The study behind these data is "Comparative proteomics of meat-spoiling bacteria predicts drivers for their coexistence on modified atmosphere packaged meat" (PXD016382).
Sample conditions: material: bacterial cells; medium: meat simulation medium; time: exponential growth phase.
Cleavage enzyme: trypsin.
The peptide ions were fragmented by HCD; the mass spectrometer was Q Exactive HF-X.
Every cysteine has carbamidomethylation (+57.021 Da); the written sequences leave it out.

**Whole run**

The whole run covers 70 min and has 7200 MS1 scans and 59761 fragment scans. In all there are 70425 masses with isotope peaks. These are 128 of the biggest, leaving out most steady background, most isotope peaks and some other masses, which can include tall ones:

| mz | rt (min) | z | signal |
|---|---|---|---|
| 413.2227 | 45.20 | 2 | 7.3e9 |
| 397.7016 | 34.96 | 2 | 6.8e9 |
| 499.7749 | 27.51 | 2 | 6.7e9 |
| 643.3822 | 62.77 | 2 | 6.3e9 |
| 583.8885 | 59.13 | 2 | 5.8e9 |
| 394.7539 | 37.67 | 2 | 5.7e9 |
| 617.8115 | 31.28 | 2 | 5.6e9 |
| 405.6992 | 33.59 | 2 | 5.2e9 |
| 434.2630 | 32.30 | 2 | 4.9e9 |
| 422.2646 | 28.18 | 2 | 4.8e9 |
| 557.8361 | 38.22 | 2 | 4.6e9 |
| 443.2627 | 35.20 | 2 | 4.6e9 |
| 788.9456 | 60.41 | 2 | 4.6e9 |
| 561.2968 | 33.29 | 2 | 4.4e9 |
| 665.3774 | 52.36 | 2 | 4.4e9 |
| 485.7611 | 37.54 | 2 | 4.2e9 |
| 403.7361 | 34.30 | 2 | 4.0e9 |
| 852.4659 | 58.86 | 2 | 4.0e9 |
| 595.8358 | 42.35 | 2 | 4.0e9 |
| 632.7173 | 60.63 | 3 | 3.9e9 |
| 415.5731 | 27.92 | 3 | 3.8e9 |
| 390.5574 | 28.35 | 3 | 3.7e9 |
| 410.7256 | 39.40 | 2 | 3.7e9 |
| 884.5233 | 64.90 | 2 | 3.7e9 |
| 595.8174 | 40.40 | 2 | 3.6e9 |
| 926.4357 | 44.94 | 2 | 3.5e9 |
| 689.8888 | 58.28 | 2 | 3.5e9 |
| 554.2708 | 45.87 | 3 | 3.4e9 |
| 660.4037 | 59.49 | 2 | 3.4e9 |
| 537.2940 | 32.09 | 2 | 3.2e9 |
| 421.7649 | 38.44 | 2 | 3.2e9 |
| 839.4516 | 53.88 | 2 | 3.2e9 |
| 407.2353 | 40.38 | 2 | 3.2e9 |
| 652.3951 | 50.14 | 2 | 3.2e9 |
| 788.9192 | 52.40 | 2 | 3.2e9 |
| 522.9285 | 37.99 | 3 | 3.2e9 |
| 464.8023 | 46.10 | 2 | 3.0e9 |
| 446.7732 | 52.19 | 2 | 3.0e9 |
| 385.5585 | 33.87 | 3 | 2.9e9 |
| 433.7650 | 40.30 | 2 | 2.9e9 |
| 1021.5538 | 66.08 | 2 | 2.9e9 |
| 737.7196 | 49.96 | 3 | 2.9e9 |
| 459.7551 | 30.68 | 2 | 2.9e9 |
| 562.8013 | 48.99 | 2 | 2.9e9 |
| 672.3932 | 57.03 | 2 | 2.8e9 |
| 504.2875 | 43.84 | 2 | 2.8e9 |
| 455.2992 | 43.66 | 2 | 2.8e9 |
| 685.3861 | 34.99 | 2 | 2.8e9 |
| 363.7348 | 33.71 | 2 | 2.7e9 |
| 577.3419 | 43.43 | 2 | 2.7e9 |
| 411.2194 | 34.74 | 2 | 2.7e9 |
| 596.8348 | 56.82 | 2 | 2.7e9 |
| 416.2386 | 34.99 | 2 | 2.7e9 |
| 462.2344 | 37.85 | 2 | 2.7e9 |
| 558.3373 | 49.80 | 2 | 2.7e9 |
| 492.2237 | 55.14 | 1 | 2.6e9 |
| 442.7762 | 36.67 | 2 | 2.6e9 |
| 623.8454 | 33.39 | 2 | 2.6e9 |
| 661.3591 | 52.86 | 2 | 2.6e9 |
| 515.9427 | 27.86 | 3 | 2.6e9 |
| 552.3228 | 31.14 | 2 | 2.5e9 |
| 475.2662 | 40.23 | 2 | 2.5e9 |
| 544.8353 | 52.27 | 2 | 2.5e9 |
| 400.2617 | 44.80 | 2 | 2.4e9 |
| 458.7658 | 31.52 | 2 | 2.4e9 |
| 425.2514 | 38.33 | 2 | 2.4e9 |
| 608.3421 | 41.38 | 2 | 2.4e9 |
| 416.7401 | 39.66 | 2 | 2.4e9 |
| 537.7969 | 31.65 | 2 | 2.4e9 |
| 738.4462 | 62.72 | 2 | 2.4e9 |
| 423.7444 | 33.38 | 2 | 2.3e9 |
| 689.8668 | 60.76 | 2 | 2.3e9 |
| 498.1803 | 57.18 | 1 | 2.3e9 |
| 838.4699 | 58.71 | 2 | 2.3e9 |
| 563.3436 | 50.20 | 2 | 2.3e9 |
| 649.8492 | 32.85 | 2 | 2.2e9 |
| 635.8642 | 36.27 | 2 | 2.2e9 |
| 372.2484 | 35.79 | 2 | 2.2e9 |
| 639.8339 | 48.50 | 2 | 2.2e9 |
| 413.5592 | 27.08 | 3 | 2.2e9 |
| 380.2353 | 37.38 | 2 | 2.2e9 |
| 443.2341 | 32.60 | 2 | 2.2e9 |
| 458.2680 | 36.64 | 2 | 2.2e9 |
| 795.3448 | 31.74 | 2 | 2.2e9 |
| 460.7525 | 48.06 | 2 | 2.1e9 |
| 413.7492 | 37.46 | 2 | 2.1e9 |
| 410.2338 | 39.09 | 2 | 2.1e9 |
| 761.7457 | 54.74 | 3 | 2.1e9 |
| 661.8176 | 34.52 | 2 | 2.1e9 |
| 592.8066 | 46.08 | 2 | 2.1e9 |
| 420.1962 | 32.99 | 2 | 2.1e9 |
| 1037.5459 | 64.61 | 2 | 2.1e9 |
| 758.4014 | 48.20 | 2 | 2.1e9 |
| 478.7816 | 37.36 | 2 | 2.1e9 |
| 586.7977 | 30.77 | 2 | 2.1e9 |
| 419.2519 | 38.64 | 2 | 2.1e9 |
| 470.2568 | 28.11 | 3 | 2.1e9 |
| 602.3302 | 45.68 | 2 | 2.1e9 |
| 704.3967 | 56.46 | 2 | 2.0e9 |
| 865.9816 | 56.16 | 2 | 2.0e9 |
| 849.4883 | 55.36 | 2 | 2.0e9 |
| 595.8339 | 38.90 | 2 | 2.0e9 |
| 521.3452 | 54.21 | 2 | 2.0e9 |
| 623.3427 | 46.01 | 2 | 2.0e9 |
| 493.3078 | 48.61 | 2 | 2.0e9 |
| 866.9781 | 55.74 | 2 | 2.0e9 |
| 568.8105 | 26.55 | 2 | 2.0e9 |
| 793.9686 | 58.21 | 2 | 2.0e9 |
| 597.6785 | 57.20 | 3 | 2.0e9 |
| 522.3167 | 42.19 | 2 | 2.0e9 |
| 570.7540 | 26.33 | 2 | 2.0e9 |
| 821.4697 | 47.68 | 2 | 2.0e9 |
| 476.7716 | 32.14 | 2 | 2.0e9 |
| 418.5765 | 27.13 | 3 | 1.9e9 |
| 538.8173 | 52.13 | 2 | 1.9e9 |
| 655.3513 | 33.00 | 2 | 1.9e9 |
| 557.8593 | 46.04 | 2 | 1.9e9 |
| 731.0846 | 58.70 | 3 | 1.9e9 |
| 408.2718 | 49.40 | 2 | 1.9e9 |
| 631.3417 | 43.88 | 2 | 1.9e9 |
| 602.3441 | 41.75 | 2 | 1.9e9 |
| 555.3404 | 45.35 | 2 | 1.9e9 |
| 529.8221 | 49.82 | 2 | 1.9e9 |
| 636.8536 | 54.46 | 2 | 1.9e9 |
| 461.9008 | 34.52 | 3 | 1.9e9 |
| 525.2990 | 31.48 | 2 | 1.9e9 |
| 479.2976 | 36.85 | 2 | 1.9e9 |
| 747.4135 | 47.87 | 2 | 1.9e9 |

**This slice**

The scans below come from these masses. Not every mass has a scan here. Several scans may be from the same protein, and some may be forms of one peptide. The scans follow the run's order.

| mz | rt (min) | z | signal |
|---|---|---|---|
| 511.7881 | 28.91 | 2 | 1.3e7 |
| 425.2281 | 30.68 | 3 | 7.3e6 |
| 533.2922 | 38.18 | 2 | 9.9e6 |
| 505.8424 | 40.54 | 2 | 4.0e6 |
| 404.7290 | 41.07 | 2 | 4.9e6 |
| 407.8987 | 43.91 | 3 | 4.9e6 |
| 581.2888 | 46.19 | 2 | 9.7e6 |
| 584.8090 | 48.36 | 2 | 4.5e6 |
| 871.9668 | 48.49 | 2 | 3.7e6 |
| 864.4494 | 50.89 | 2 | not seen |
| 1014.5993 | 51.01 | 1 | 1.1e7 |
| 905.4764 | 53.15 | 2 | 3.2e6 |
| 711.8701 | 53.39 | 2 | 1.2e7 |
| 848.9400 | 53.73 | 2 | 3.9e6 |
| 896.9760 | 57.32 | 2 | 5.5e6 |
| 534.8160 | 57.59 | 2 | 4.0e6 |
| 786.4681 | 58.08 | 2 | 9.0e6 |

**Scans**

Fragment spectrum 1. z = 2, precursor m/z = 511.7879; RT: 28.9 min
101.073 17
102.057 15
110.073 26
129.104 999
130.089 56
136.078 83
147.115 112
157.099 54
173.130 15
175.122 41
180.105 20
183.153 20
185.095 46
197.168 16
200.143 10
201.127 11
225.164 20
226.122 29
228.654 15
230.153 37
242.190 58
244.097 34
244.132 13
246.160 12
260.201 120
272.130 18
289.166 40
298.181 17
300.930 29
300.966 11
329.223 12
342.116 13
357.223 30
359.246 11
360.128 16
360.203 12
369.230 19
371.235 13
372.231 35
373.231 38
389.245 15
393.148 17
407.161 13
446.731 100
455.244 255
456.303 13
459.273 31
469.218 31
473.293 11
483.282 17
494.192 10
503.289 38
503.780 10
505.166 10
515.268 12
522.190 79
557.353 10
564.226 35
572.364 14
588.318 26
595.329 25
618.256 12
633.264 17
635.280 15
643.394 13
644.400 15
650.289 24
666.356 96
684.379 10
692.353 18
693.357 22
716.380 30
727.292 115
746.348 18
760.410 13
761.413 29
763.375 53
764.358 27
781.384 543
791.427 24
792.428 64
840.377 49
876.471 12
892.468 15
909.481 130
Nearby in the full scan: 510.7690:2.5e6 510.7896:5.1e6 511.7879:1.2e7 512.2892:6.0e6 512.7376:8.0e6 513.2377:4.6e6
Proposed peptides:
#1 IKDYNELK - 0.99
Source protein: Transcription-repair-coupling factor (mfd, A0A291C1A7)
Assigned peaks:
m/z 102.057: immonium E
m/z 129.104: y1-H2O
m/z 130.089: y1-NH3
m/z 136.078: immonium Y
m/z 147.115: y1
m/z 225.164: b2-NH3
m/z 242.190: b2
m/z 244.097: internal-NE
m/z 244.132: internal-KD
m/z 260.201: y2
m/z 329.223: a3
m/z 357.223: b3
m/z 371.235: y3-H2O
m/z 389.245: y3
m/z 393.148: internal-DYN
m/z 407.161: internal-YNE
m/z 446.731: y7-NH3++
m/z 455.244: y7++
m/z 503.289: y4
m/z 522.190: internal-DYNE
m/z 666.356: y5
m/z 746.348: b6-NH3
m/z 763.375: b6
m/z 764.358: y6-NH3
m/z 781.384: y6
m/z 909.481: y7
Probable second peptide in the scan: SPIYCDNR (2+, m/z 512.74): y1 175.122, b2 185.095, y2 289.166, b3 298.181, y4 564.226, y5 727.292, y6 840.377

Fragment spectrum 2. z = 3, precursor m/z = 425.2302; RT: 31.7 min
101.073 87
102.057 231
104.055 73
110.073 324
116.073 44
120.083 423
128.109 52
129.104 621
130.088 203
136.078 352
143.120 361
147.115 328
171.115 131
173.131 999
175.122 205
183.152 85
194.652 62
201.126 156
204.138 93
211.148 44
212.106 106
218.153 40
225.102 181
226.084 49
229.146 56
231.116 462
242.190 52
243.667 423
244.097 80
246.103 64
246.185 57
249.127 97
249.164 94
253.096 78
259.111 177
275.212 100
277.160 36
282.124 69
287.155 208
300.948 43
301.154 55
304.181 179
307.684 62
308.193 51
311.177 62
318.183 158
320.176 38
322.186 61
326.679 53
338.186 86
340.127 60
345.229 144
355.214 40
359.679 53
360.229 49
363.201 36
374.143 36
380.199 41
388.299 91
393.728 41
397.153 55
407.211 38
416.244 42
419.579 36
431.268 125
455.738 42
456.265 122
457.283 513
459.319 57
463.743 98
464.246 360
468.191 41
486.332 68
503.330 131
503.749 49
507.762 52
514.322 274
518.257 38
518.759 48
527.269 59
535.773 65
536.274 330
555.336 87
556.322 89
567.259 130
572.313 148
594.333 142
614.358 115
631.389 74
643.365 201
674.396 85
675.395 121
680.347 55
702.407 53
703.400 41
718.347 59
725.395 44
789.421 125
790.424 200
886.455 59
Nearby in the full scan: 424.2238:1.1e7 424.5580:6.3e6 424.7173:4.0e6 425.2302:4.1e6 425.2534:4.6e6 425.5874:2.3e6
Proposed peptides:
#1 VSHNELYINGK - 0.99
Source protein: Signal peptidase I (lepB, A0A1D2LFR5)
Assigned peaks:
m/z 102.057: immonium E
m/z 110.073: immonium H
m/z 129.104: y1-H2O
m/z 130.088: y1-NH3
m/z 136.078: immonium Y
m/z 147.115: y1
m/z 204.138: y2
m/z 301.154: y3-NH3
m/z 318.183: y3
m/z 431.268: y4
m/z 535.773: b9++
m/z 567.259: b5
m/z 594.333: y5
m/z 680.347: b6

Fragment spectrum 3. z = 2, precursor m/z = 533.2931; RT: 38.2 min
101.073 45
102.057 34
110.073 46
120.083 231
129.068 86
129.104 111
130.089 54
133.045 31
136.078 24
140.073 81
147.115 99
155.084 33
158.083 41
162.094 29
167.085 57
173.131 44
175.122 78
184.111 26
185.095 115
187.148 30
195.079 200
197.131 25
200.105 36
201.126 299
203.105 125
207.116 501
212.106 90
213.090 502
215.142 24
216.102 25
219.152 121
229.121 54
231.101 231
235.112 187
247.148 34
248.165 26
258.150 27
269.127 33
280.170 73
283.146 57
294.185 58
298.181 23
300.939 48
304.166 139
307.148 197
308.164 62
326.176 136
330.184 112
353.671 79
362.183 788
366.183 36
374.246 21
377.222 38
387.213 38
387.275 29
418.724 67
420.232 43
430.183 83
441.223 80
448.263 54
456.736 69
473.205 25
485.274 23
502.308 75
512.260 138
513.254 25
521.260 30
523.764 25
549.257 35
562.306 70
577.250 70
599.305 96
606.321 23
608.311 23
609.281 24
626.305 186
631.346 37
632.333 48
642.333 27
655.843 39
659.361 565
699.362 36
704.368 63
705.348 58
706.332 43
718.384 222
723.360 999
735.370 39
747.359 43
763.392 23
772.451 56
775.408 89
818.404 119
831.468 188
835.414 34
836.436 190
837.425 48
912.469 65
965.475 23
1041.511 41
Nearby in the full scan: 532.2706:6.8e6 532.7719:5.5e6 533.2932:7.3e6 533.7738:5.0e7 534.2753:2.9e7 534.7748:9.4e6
Proposed peptides:
#1 SFLSEQQVK - 0.99
Source protein: Transcription-repair-coupling factor (mfd, A0A291C1A7)
Assigned peaks:
m/z 101.073: immonium Q
m/z 102.057: immonium E
m/z 120.083: immonium F
m/z 129.104: y1-H2O
m/z 130.089: y1-NH3
m/z 147.115: y1
m/z 207.116: a2
m/z 235.112: b2
m/z 330.184: b3-H2O
m/z 374.246: y3
m/z 485.274: y4-NH3
m/z 502.308: y4
m/z 631.346: y5
m/z 718.384: y6
m/z 831.468: y7
Probable second peptide in the scan: AGASLGVEHASDDVIR (3+, m/z 532.95): b2 129.068, y1 175.122, b3 200.105, y3 387.275, y6 704.368, y7 775.408, y8 912.469, y9 1041.511

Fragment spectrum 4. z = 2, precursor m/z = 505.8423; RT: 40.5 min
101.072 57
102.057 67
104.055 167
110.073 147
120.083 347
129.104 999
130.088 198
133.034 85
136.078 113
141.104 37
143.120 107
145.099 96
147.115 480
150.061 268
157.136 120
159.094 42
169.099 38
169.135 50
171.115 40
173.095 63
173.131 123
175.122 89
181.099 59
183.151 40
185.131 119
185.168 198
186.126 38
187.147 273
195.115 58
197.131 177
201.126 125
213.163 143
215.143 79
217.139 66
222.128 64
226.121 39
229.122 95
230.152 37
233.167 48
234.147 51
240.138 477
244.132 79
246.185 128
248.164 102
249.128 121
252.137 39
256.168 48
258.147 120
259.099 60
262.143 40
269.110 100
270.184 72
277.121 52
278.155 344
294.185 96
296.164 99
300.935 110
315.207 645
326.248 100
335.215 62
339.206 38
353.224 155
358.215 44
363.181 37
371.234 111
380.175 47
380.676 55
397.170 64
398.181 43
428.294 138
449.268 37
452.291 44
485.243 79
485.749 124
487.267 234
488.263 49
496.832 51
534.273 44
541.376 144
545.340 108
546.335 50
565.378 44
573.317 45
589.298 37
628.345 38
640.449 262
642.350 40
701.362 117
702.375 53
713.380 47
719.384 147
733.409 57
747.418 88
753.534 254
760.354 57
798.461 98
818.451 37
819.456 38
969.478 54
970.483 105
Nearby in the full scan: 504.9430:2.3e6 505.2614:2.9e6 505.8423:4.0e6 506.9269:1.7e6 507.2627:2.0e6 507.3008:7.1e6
Proposed peptides:
#1 EKIVLLPAK - 0.99
Source protein: Transcription-repair-coupling factor (mfd, A0A291C1A7)
Assigned peaks:
m/z 102.057: a1
m/z 129.104: y1-H2O
m/z 130.088: y1-NH3
m/z 147.115: y1
m/z 201.126: y2-NH3
m/z 230.152: a2
m/z 240.138: b2-H2O
m/z 258.147: b2
m/z 315.207: y3
m/z 326.248: internal-IVL
m/z 353.224: b3-H2O
m/z 371.234: b3
m/z 428.294: y4
m/z 452.291: b4-H2O
m/z 496.832: p-H2O++
m/z 541.376: y5
m/z 565.378: b5-H2O
m/z 640.449: y6
m/z 753.534: y7

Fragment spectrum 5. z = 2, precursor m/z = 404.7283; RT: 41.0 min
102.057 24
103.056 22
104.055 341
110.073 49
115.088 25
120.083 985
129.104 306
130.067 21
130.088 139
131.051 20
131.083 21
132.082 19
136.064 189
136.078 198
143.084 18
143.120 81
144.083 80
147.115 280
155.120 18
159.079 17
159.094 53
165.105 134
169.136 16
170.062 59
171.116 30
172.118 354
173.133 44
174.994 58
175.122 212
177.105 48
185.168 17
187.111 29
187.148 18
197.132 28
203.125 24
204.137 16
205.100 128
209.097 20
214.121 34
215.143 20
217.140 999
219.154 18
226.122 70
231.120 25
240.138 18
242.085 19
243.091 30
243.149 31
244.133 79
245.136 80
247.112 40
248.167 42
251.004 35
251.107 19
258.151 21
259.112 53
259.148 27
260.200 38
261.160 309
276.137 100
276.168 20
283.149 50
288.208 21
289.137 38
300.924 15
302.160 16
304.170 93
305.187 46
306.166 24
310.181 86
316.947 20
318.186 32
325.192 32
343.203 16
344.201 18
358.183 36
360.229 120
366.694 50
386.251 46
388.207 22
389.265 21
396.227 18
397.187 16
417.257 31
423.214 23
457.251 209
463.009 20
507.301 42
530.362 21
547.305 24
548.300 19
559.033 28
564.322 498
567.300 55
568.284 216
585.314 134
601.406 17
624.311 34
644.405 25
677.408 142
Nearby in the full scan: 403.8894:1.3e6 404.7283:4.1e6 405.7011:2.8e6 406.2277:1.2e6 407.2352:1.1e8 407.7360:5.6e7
Proposed peptides:
#1 MIGFVNK - 0.99
Source protein: Signal peptidase I (lepB, A0A1D2LFR5)
Assigned peaks:
m/z 104.055: immonium M
m/z 120.083: immonium F
m/z 129.104: y1-H2O
m/z 130.088: y1-NH3
m/z 143.120: internal-IG-CO
m/z 147.115: y1
m/z 171.116: internal-IG
m/z 177.105: internal-GF-CO
m/z 205.100: internal-GF
m/z 214.121: internal-VN
m/z 217.140: a2
m/z 243.149: y2-H2O
m/z 244.133: y2-NH3
m/z 245.136: b2
m/z 261.160: y2
m/z 302.160: b3
m/z 304.170: internal-GFV
m/z 318.186: internal-IGF
m/z 343.203: y3-NH3
m/z 360.229: y3
m/z 417.257: internal-IGFV
m/z 507.301: y4
m/z 548.300: b5
m/z 564.322: y5
m/z 677.408: y6

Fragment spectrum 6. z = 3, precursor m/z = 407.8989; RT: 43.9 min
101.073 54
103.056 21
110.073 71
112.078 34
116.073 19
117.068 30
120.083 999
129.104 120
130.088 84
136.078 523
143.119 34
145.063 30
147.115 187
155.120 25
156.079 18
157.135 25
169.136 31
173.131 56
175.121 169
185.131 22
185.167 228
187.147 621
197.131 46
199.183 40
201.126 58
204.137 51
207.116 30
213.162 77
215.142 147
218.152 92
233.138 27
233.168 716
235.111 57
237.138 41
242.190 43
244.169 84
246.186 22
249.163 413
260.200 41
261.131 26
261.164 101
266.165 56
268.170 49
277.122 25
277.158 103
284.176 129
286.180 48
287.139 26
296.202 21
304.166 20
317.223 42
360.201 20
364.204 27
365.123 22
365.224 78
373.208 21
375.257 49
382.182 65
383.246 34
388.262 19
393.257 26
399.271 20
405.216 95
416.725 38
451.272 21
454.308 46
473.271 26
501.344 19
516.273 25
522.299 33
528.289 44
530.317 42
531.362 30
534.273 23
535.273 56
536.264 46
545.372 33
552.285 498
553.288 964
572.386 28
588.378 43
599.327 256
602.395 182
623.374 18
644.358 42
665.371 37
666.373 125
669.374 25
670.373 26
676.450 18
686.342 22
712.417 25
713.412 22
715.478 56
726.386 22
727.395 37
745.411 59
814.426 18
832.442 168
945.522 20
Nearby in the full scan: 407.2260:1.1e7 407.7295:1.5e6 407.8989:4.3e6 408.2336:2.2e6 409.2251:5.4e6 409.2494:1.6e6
Proposed peptides:
#1 LYLSTNFVHK - 0.99
Source protein: Transcription-repair-coupling factor (mfd, A0A291C1A7)
Assigned peaks:
m/z 110.073: immonium H
m/z 120.083: immonium F
m/z 129.104: y1-H2O
m/z 130.088: y1-NH3
m/z 136.078: immonium Y
m/z 147.115: y1
m/z 249.163: a2
m/z 266.165: y2-H2O
m/z 277.158: b2
m/z 284.176: y2
m/z 364.204: y6-H2O++
m/z 373.208: y6++
m/z 383.246: y3
m/z 416.725: y7++
m/z 473.271: y8++
m/z 530.317: y4
m/z 644.358: y5
m/z 727.395: y6-H2O
m/z 745.411: y6
m/z 814.426: y7-H2O
m/z 832.442: y7
m/z 945.522: y8

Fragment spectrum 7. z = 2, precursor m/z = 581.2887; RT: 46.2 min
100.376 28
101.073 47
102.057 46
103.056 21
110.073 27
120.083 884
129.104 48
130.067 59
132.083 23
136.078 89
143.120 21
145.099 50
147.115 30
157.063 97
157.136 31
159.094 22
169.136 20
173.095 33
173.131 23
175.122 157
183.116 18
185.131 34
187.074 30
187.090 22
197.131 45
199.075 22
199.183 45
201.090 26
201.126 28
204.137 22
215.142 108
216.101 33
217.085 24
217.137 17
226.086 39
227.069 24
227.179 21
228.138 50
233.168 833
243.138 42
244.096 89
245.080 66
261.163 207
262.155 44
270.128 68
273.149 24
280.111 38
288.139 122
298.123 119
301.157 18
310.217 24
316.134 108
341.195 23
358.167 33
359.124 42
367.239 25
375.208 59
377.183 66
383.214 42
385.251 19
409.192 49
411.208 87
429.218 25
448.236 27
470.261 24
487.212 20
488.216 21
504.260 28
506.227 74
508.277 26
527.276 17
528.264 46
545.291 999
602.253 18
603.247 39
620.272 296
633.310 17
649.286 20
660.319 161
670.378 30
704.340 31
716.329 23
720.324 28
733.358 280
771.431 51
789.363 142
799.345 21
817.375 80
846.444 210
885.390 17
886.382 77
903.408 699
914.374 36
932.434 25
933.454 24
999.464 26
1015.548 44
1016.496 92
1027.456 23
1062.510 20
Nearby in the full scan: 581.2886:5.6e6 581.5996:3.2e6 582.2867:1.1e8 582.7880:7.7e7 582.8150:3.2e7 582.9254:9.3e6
Proposed peptides:
#1 EWLLNESDR - 0.99
Source protein: Transcription-repair-coupling factor (mfd, A0A291C1A7)
Assigned peaks:
m/z 102.057: a1
m/z 159.094: immonium W
m/z 175.122: y1
m/z 288.139: a2
m/z 298.123: b2-H2O
m/z 316.134: b2
m/z 377.183: y3
m/z 411.208: b3-H2O
m/z 429.218: b3
m/z 488.216: y4-H2O
m/z 506.227: y4
m/z 603.247: y5-NH3
m/z 620.272: y5
m/z 716.329: y6-NH3
m/z 733.358: y6
m/z 846.444: y7
Probable second peptide in the scan: FLNEDPWSR (2+, m/z 582.29): b2 261.163, y2 262.155, b3 375.208, y3 448.236, y4 545.291, y5 660.319, y6 789.363, y7 903.408, y8 1016.496

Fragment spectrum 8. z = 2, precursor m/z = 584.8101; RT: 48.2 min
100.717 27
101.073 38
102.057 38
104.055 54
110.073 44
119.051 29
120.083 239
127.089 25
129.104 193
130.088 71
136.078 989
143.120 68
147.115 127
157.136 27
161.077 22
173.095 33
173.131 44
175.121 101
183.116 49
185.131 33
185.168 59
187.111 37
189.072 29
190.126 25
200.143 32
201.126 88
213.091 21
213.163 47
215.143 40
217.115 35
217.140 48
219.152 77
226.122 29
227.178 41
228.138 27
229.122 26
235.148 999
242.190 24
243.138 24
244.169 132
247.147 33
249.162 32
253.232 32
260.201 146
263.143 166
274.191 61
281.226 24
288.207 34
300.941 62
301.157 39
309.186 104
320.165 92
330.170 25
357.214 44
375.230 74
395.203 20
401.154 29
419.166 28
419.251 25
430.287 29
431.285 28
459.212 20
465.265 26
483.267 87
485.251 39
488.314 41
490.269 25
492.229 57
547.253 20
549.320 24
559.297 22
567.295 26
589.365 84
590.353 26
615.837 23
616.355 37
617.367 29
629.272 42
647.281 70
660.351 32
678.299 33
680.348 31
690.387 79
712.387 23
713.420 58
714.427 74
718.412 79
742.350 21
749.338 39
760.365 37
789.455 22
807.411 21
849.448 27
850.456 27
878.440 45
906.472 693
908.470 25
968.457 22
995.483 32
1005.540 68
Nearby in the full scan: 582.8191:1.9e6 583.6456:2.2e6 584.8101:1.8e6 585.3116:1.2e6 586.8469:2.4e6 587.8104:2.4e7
Proposed peptides:
#1 YVGMETLDIK - 0.99
Source protein: Transcription-repair-coupling factor (mfd, A0A291C1A7)
Assigned peaks:
m/z 102.057: immonium E
m/z 104.055: immonium M
m/z 129.104: y1-H2O
m/z 130.088: y1-NH3
m/z 136.078: immonium Y
m/z 147.115: y1
m/z 161.077: internal-GM-CO
m/z 189.072: internal-GM
m/z 201.126: internal-LD-CO
m/z 215.143: internal-TL
m/z 229.122: internal-LD
m/z 235.148: a2
m/z 242.190: y2-H2O
m/z 260.201: y2
m/z 263.143: b2
m/z 320.165: b3
m/z 330.170: internal-TLD
m/z 375.230: y3
m/z 419.166: internal-GMET
m/z 459.212: internal-ETLD
m/z 488.314: y4
m/z 589.365: y5
m/z 718.412: y6
m/z 849.448: y7
m/z 850.456: y7 M+1
m/z 906.472: y8
m/z 1005.540: y9

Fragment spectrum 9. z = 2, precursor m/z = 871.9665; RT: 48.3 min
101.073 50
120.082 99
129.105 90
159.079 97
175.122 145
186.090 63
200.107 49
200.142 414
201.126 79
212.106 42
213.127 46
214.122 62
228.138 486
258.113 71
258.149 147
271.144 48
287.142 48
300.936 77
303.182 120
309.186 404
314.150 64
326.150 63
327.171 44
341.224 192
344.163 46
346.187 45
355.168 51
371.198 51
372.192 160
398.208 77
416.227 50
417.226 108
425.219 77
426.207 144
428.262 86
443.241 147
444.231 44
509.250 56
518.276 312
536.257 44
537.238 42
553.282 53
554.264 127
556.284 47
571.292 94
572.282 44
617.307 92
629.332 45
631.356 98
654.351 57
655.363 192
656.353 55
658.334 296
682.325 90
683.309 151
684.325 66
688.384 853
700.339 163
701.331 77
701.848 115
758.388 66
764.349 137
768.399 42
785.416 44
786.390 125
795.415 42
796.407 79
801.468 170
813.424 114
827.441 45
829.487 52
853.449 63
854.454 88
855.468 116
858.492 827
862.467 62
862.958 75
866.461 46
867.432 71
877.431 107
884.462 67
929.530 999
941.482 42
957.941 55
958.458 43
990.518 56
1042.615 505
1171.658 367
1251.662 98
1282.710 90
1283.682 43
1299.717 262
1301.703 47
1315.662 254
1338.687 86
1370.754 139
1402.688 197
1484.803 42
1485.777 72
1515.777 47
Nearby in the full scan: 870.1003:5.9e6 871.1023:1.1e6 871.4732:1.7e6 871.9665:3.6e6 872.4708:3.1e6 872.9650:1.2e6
Proposed peptides:
#1 NIISPNNLIM[Oxidation]SGGSGPR - 0.90
Source protein: Pyrroline-5-carboxylate reductase (proC, A0A1D2LJ51)
Assigned peaks:
m/z 175.122: y1
m/z 200.142: a2
m/z 228.138: b2
m/z 326.150: internal-PNN
m/z 341.224: b3
m/z 416.227: y4
m/z 428.262: b4
m/z 617.307: y7
m/z 658.334: y13++
m/z 701.848: y14++
m/z 758.388: y15++
m/z 764.349: y8
m/z 862.958: p-H2O++
m/z 877.431: y9
m/z 990.518: y10
m/z 1251.662: y13-CH4SO
m/z 1315.662: y13
m/z 1338.687: y14-CH4SO
m/z 1402.688: y14
m/z 1515.777: y15

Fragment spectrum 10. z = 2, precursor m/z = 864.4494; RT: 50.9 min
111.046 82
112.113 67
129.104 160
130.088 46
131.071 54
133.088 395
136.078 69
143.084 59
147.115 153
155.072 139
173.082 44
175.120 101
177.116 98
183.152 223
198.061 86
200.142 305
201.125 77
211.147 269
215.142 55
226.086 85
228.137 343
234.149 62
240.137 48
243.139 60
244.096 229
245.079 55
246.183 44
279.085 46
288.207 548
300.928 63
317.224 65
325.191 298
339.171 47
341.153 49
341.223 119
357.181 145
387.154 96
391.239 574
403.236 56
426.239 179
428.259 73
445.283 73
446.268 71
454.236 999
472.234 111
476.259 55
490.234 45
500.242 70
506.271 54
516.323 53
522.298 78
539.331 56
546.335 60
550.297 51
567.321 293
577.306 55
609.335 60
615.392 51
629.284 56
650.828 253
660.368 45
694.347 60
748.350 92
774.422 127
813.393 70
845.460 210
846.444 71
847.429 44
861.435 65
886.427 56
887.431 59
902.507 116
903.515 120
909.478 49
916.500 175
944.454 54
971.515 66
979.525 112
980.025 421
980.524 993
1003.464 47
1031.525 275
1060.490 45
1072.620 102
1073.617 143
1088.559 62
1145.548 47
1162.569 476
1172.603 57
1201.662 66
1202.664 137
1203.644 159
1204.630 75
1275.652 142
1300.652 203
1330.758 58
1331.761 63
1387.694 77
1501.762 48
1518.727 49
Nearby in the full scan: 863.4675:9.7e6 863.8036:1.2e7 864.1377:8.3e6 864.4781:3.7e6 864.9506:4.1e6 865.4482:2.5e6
Compared with scan 9, this peptide measures about 15.03 Da lighter. Shared peaks include scan 9's b2, b3, b4 and y1. Moved by the same mass, divided by the ion's charge: that scan's y13 to 1300.652, y13++ to 650.828, y14++ to 694.347.
Proposed peptides:
#1 NIISPN[Deamidated]NLIMSGGSGPR - 0.60
#2 NIISPNN[Deamidated]LIMSGGSGPR - 0.05
Too few site-determining ions to place the modification firmly.
Source protein: Pyrroline-5-carboxylate reductase (proC, A0A1D2LJ51), if the peptide is right
Assigned peaks (top candidate):
m/z 175.120: y1
m/z 200.142: a2
m/z 228.137: b2
m/z 341.223: b3
m/z 428.259: b4
m/z 650.828: y13++
m/z 694.347: y14++
m/z 748.350: y8
m/z 861.435: y9
m/z 1088.559: y11
m/z 1300.652: y13
m/z 1387.694: y14

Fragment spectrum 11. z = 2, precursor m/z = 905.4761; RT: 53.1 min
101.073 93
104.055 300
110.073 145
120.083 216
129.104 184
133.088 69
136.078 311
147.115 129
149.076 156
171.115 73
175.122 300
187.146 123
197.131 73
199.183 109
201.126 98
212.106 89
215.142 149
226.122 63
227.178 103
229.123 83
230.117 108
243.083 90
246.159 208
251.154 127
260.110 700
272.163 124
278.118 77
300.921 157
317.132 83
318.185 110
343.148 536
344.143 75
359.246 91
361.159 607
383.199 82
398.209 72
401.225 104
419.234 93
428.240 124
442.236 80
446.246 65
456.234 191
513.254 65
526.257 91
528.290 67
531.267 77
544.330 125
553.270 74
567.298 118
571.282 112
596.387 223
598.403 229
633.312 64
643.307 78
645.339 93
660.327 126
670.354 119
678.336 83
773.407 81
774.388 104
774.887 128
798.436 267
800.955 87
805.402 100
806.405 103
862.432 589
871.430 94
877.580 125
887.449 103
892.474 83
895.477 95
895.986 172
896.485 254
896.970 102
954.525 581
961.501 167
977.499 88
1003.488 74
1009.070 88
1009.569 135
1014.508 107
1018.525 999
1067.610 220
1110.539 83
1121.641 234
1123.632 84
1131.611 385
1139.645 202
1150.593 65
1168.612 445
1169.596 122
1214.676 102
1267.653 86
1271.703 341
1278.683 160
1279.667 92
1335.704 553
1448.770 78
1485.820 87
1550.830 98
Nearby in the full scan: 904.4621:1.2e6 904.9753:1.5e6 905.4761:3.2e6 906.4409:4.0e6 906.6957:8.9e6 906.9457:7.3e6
Proposed peptides:
#1 MQTIGFIGVGNM[Oxidation]GGAIAR isolated at M+1 - 0.99
Source protein: Pyrroline-5-carboxylate reductase (proC, A0A1D2LJ51)
Assigned peaks:
m/z 101.073: immonium Q
m/z 104.055: immonium M
m/z 120.083: immonium F
m/z 171.115: internal-IG
m/z 175.122: y1
m/z 187.146: internal-TI-CO
m/z 197.131: internal-TI-H2O
m/z 212.106: internal-QT-H2O
m/z 215.142: internal-TI
m/z 230.117: internal-QT
m/z 243.083: b2-NH3
m/z 246.159: y2
m/z 260.110: b2
m/z 272.163: internal-TIG
m/z 318.185: internal-IGF
m/z 343.148: b3-H2O
m/z 359.246: y3
m/z 361.159: b3
m/z 419.234: internal-TIGF
m/z 456.234: b4-H2O
m/z 513.254: b5-H2O
m/z 531.267: b5
m/z 544.330: y6
m/z 660.327: b6-H2O
m/z 678.336: b6
m/z 773.407: b7-H2O
m/z 798.436: y9-CH4SO
m/z 862.432: y9
m/z 954.525: y11-CH4SO
m/z 961.501: y10
m/z 1018.525: y11
m/z 1067.610: y12-CH4SO
m/z 1131.611: y12
m/z 1214.676: y13-CH4SO
m/z 1271.703: y14-CH4SO
m/z 1278.683: y13
m/z 1335.704: y14

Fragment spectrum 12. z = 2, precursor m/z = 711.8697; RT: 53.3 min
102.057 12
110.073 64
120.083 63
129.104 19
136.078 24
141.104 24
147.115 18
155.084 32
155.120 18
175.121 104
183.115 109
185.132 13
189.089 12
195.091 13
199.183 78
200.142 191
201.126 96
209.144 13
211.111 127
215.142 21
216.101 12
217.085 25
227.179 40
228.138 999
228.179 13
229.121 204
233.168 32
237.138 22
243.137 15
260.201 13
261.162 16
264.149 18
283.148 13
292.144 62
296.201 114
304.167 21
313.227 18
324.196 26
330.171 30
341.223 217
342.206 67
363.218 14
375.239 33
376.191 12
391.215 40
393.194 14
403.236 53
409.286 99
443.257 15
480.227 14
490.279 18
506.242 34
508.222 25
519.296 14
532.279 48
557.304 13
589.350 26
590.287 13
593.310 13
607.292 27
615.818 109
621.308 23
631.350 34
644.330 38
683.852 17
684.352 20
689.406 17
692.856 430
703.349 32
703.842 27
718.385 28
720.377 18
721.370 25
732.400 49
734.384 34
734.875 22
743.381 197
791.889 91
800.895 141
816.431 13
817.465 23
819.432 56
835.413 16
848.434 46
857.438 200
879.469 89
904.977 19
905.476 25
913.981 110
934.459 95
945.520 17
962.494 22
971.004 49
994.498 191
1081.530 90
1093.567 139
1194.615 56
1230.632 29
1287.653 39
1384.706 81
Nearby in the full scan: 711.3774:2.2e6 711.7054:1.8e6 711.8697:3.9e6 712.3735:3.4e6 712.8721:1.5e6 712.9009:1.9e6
Proposed peptides:
#1 VELFDTEVDSIR - 0.85
#2 VELFDTEVDSLR - 0.15
Mass alone cannot separate the I and L versions.
Source protein: Transcription-repair-coupling factor (mfd, A0A291C1A7)
Assigned peaks (top candidate):
m/z 102.057: immonium E
m/z 120.083: immonium F
m/z 175.121: y1
m/z 201.126: a2
m/z 211.111: b2-H2O
m/z 229.121: b2
m/z 324.196: b3-H2O
m/z 342.206: b3
m/z 375.239: y3
m/z 703.349: p-NH3++
m/z 718.385: y6
m/z 819.432: y7
m/z 934.459: y8
m/z 1081.530: y9
m/z 1194.615: y10
Probable second peptide in the scan: LAFFQQAVVASSR (2+, m/z 712.40): b2 185.132, y5 519.296, y7 689.406, y8 817.465, y9 945.520

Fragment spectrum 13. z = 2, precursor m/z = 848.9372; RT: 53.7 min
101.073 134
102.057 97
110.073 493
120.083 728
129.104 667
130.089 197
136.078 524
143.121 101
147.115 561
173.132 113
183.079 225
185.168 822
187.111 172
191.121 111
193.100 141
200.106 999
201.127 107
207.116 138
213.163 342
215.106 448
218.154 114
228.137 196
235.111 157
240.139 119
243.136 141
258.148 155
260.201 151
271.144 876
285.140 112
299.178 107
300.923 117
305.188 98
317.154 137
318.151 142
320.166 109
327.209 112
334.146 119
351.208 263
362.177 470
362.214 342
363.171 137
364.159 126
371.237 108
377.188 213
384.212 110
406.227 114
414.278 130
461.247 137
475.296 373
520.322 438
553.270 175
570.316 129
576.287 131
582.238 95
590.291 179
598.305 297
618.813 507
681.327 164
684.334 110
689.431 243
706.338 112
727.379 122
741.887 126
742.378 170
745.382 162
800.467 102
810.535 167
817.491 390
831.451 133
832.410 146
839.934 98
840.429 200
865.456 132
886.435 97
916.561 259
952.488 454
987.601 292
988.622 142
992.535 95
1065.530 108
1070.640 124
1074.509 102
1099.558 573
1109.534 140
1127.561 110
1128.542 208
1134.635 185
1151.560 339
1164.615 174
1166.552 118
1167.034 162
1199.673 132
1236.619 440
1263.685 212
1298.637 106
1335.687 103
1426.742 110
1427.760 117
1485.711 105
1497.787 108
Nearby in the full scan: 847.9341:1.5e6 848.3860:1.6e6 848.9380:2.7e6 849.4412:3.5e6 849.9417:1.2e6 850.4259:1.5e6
Proposed peptides:
#1 AQAYEM[Oxidation]AVQTIIGSAK - 0.90
Source protein: Pyrroline-5-carboxylate reductase (proC, A0A1D2LJ51)
Assigned peaks:
m/z 101.073: immonium Q
m/z 102.057: immonium E
m/z 129.104: y1-H2O
m/z 130.089: y1-NH3
m/z 136.078: immonium Y
m/z 147.115: y1
m/z 183.079: b2-NH3
m/z 200.106: b2
m/z 201.127: y2-NH3
m/z 218.154: y2
m/z 240.139: internal-IGS-H2O
m/z 258.148: internal-IGS
m/z 271.144: b3
m/z 299.178: internal-AVQ
m/z 305.188: y3
m/z 318.151: internal-M[Oxidation]AV
m/z 362.214: y4
m/z 363.171: internal-QAY
m/z 364.159: internal-AYE
m/z 371.237: internal-IIGS
m/z 475.296: y5
m/z 689.431: y7
m/z 800.467: y8-NH3
m/z 817.491: y8
m/z 839.934: p-H2O++
m/z 840.429: p-NH3++
m/z 916.561: y9
m/z 987.601: y10
m/z 1070.640: y11-CH4SO
m/z 1134.635: y11
m/z 1263.685: y12
m/z 1335.687: b12
m/z 1426.742: y13
m/z 1497.787: y14

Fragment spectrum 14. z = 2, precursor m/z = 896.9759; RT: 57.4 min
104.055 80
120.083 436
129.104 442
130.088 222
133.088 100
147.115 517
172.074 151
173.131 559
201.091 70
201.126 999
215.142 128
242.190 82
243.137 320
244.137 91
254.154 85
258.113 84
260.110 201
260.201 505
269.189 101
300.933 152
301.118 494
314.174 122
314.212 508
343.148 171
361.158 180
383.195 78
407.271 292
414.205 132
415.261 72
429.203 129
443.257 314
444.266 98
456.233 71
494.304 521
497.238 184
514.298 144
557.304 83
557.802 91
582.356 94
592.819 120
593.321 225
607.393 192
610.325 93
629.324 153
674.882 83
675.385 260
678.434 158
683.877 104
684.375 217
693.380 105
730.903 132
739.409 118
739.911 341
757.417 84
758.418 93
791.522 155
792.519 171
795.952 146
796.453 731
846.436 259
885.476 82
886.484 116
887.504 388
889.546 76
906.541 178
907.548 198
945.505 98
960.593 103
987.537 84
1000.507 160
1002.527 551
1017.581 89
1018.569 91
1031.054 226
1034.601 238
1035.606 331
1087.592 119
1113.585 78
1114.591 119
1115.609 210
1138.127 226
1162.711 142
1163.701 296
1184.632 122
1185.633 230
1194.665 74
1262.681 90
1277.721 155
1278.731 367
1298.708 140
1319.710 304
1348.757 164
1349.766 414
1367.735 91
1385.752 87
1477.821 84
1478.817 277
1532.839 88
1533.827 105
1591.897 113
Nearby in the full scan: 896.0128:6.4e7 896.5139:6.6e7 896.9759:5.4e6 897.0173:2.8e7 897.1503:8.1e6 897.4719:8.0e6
Proposed peptides:
#1 MQTIGFIGVGNMGGAIAR - 0.90
Source protein: Pyrroline-5-carboxylate reductase (proC, A0A1D2LJ51)
Assigned peaks:
m/z 104.055: immonium M
m/z 120.083: immonium F
m/z 260.110: b2
m/z 343.148: b3-H2O
m/z 361.158: b3
m/z 456.233: b4-H2O
m/z 758.418: y16-H2O++
m/z 846.436: y9
m/z 945.505: y10
m/z 1002.527: y11
m/z 1115.609: y12
m/z 1262.681: y13
m/z 1319.710: y14
m/z 1533.827: y16
Probable second peptide in the scan: SLLEADKQDLALSFLK (2+, m/z 896.01): y1 147.115, b2 201.126, y2 260.201, b3 314.212, y3 407.271, b4 443.257, y4 494.304, y5 607.393, b6 629.324, b7 757.417, b8 885.476, y8 906.541, b9 1000.507, y9 1034.601, b10 1113.585, b11 1184.632, y11 1277.721, y12 1348.757

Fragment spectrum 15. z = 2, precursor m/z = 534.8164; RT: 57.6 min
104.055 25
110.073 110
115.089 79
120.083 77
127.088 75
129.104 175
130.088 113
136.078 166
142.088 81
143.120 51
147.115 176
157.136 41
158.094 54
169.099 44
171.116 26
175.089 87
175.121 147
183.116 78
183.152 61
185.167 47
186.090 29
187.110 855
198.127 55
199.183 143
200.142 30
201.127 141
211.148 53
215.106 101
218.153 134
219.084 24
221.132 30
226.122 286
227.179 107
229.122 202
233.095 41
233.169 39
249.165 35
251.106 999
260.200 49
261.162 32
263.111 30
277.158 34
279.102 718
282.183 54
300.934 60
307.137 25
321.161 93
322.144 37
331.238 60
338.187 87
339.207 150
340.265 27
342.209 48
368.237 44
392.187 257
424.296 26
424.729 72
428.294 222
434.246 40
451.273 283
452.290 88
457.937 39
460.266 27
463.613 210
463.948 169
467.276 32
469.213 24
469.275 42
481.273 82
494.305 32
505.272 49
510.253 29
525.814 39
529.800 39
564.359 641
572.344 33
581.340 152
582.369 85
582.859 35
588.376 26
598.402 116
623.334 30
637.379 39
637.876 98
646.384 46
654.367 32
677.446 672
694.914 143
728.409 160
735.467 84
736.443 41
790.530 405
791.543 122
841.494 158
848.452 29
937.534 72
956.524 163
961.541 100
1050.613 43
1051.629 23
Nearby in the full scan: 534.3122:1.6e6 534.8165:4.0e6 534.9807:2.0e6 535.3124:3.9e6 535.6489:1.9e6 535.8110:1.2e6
Proposed peptides:
#1 DYLLIIYR - 0.99
Source protein: Transcription-repair-coupling factor (mfd, A0A291C1A7)
Assigned peaks:
m/z 136.078: immonium Y
m/z 158.094: y1-NH3
m/z 175.121: y1
m/z 251.106: a2
m/z 279.102: b2
m/z 321.161: y2-NH3
m/z 338.187: y2
m/z 340.265: internal-LLI
m/z 392.187: b3
m/z 434.246: y3-NH3
m/z 451.273: y3
m/z 505.272: b4
m/z 525.814: p-H2O++
m/z 564.359: y4
m/z 677.446: y5
m/z 790.530: y6
Probable second peptide in the scan: LDLFSYAIK (2+, m/z 535.31): y1 147.115, b2 229.122, y2 260.200, y3 331.238, b3 342.209, y4 494.305, y5 581.340, y6 728.409, y7 841.494, y8 956.524

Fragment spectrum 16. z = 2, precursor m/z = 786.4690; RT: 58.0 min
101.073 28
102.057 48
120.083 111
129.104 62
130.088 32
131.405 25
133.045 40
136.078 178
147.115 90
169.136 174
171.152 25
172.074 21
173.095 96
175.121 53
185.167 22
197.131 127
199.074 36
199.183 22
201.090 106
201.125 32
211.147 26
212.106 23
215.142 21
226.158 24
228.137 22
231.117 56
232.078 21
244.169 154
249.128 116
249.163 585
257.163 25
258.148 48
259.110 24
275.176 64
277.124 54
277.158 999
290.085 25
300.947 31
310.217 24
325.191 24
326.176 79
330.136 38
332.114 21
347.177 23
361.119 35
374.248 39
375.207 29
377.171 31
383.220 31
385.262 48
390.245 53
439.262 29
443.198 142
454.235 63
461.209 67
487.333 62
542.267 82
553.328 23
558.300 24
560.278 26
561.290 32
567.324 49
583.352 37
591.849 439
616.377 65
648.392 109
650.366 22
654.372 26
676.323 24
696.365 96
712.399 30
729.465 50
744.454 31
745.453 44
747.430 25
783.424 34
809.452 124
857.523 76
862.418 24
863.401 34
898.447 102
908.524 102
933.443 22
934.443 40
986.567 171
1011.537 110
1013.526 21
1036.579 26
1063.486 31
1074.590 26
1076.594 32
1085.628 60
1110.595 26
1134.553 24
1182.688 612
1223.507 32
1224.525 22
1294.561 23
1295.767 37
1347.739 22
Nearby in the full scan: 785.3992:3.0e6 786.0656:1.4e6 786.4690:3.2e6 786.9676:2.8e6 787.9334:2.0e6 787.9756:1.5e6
Proposed peptides:
#1 LYIPVEQLELVQK - 0.99
Source protein: Transcription-repair-coupling factor (mfd, A0A291C1A7)
Assigned peaks:
m/z 101.073: immonium Q
m/z 102.057: immonium E
m/z 129.104: y1-H2O
m/z 130.088: y1-NH3
m/z 136.078: immonium Y
m/z 147.115: y1
m/z 169.136: internal-PV-CO
m/z 197.131: internal-PV
m/z 211.147: internal-IP
m/z 228.137: internal-VQ
m/z 249.163: a2
m/z 257.163: y2-H2O
m/z 258.148: y2-NH3
m/z 275.176: y2
m/z 277.158: b2
m/z 310.217: internal-IPV
m/z 326.176: internal-PVE
m/z 374.248: y3
m/z 390.245: b3
m/z 439.262: internal-IPVE
m/z 454.235: internal-PVEQ
m/z 487.333: y4
m/z 567.324: internal-PVEQL
m/z 591.849: y10++
m/z 616.377: y5
m/z 648.392: y11++
m/z 696.365: internal-PVEQLE
m/z 729.465: y6
m/z 857.523: y7
m/z 986.567: y8
m/z 1085.628: y9
m/z 1182.688: y10
m/z 1295.767: y11

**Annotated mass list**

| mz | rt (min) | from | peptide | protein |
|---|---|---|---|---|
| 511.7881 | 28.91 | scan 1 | IKDYNELK | mfd |
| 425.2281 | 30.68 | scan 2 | VSHNELYINGK | lepB |
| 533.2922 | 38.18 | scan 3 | SFLSEQQVK | mfd |
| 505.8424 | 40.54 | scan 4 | EKIVLLPAK | mfd |
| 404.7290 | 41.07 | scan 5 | MIGFVNK | lepB |
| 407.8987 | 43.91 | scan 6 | LYLSTNFVHK | mfd |
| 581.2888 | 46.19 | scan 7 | EWLLNESDR | mfd |
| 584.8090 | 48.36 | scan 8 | YVGMETLDIK | mfd |
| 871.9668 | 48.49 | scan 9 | NIISPNNLIM[Oxidation]SGGSGPR | proC |
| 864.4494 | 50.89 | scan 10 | NIISPN[Deamidated]NLIMSGGSGPR (uncertain) | proC, if the peptide is right |
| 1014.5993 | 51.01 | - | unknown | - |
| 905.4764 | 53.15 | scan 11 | MQTIGFIGVGNM[Oxidation]GGAIAR isolated at M+1 | proC |
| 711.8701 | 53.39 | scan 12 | VELFDTEVDSIR | mfd |
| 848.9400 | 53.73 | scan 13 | AQAYEM[Oxidation]AVQTIIGSAK | proC |
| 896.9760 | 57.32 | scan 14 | MQTIGFIGVGNMGGAIAR | proC |
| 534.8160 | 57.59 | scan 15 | DYLLIIYR | mfd |
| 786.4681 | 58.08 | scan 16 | LYIPVEQLELVQK | mfd |

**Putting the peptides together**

- Scans 1, 3, 4, 6, 7, 8, 12, 15 and 16: 9 peptides of Transcription-repair-coupling factor (mfd, A0A291C1A7). These scans cover residues 72-80, 194-205, 219-236, 375-384, 494-501, 516-525, 530-537 and 542-554 of its 1177 residues.
- Scans 2 and 5: 2 peptides of Signal peptidase I (lepB, A0A1D2LFR5). These scans cover residues 85-95 and 135-141 of its 156 residues.
- Scans 9, 11, 13 and 14: 3 peptides of Pyrroline-5-carboxylate reductase (proC, A0A1D2LJ51). These scans cover residues 1-18, 24-40 and 198-213 of its 265 residues. Scan 10 may belong here too.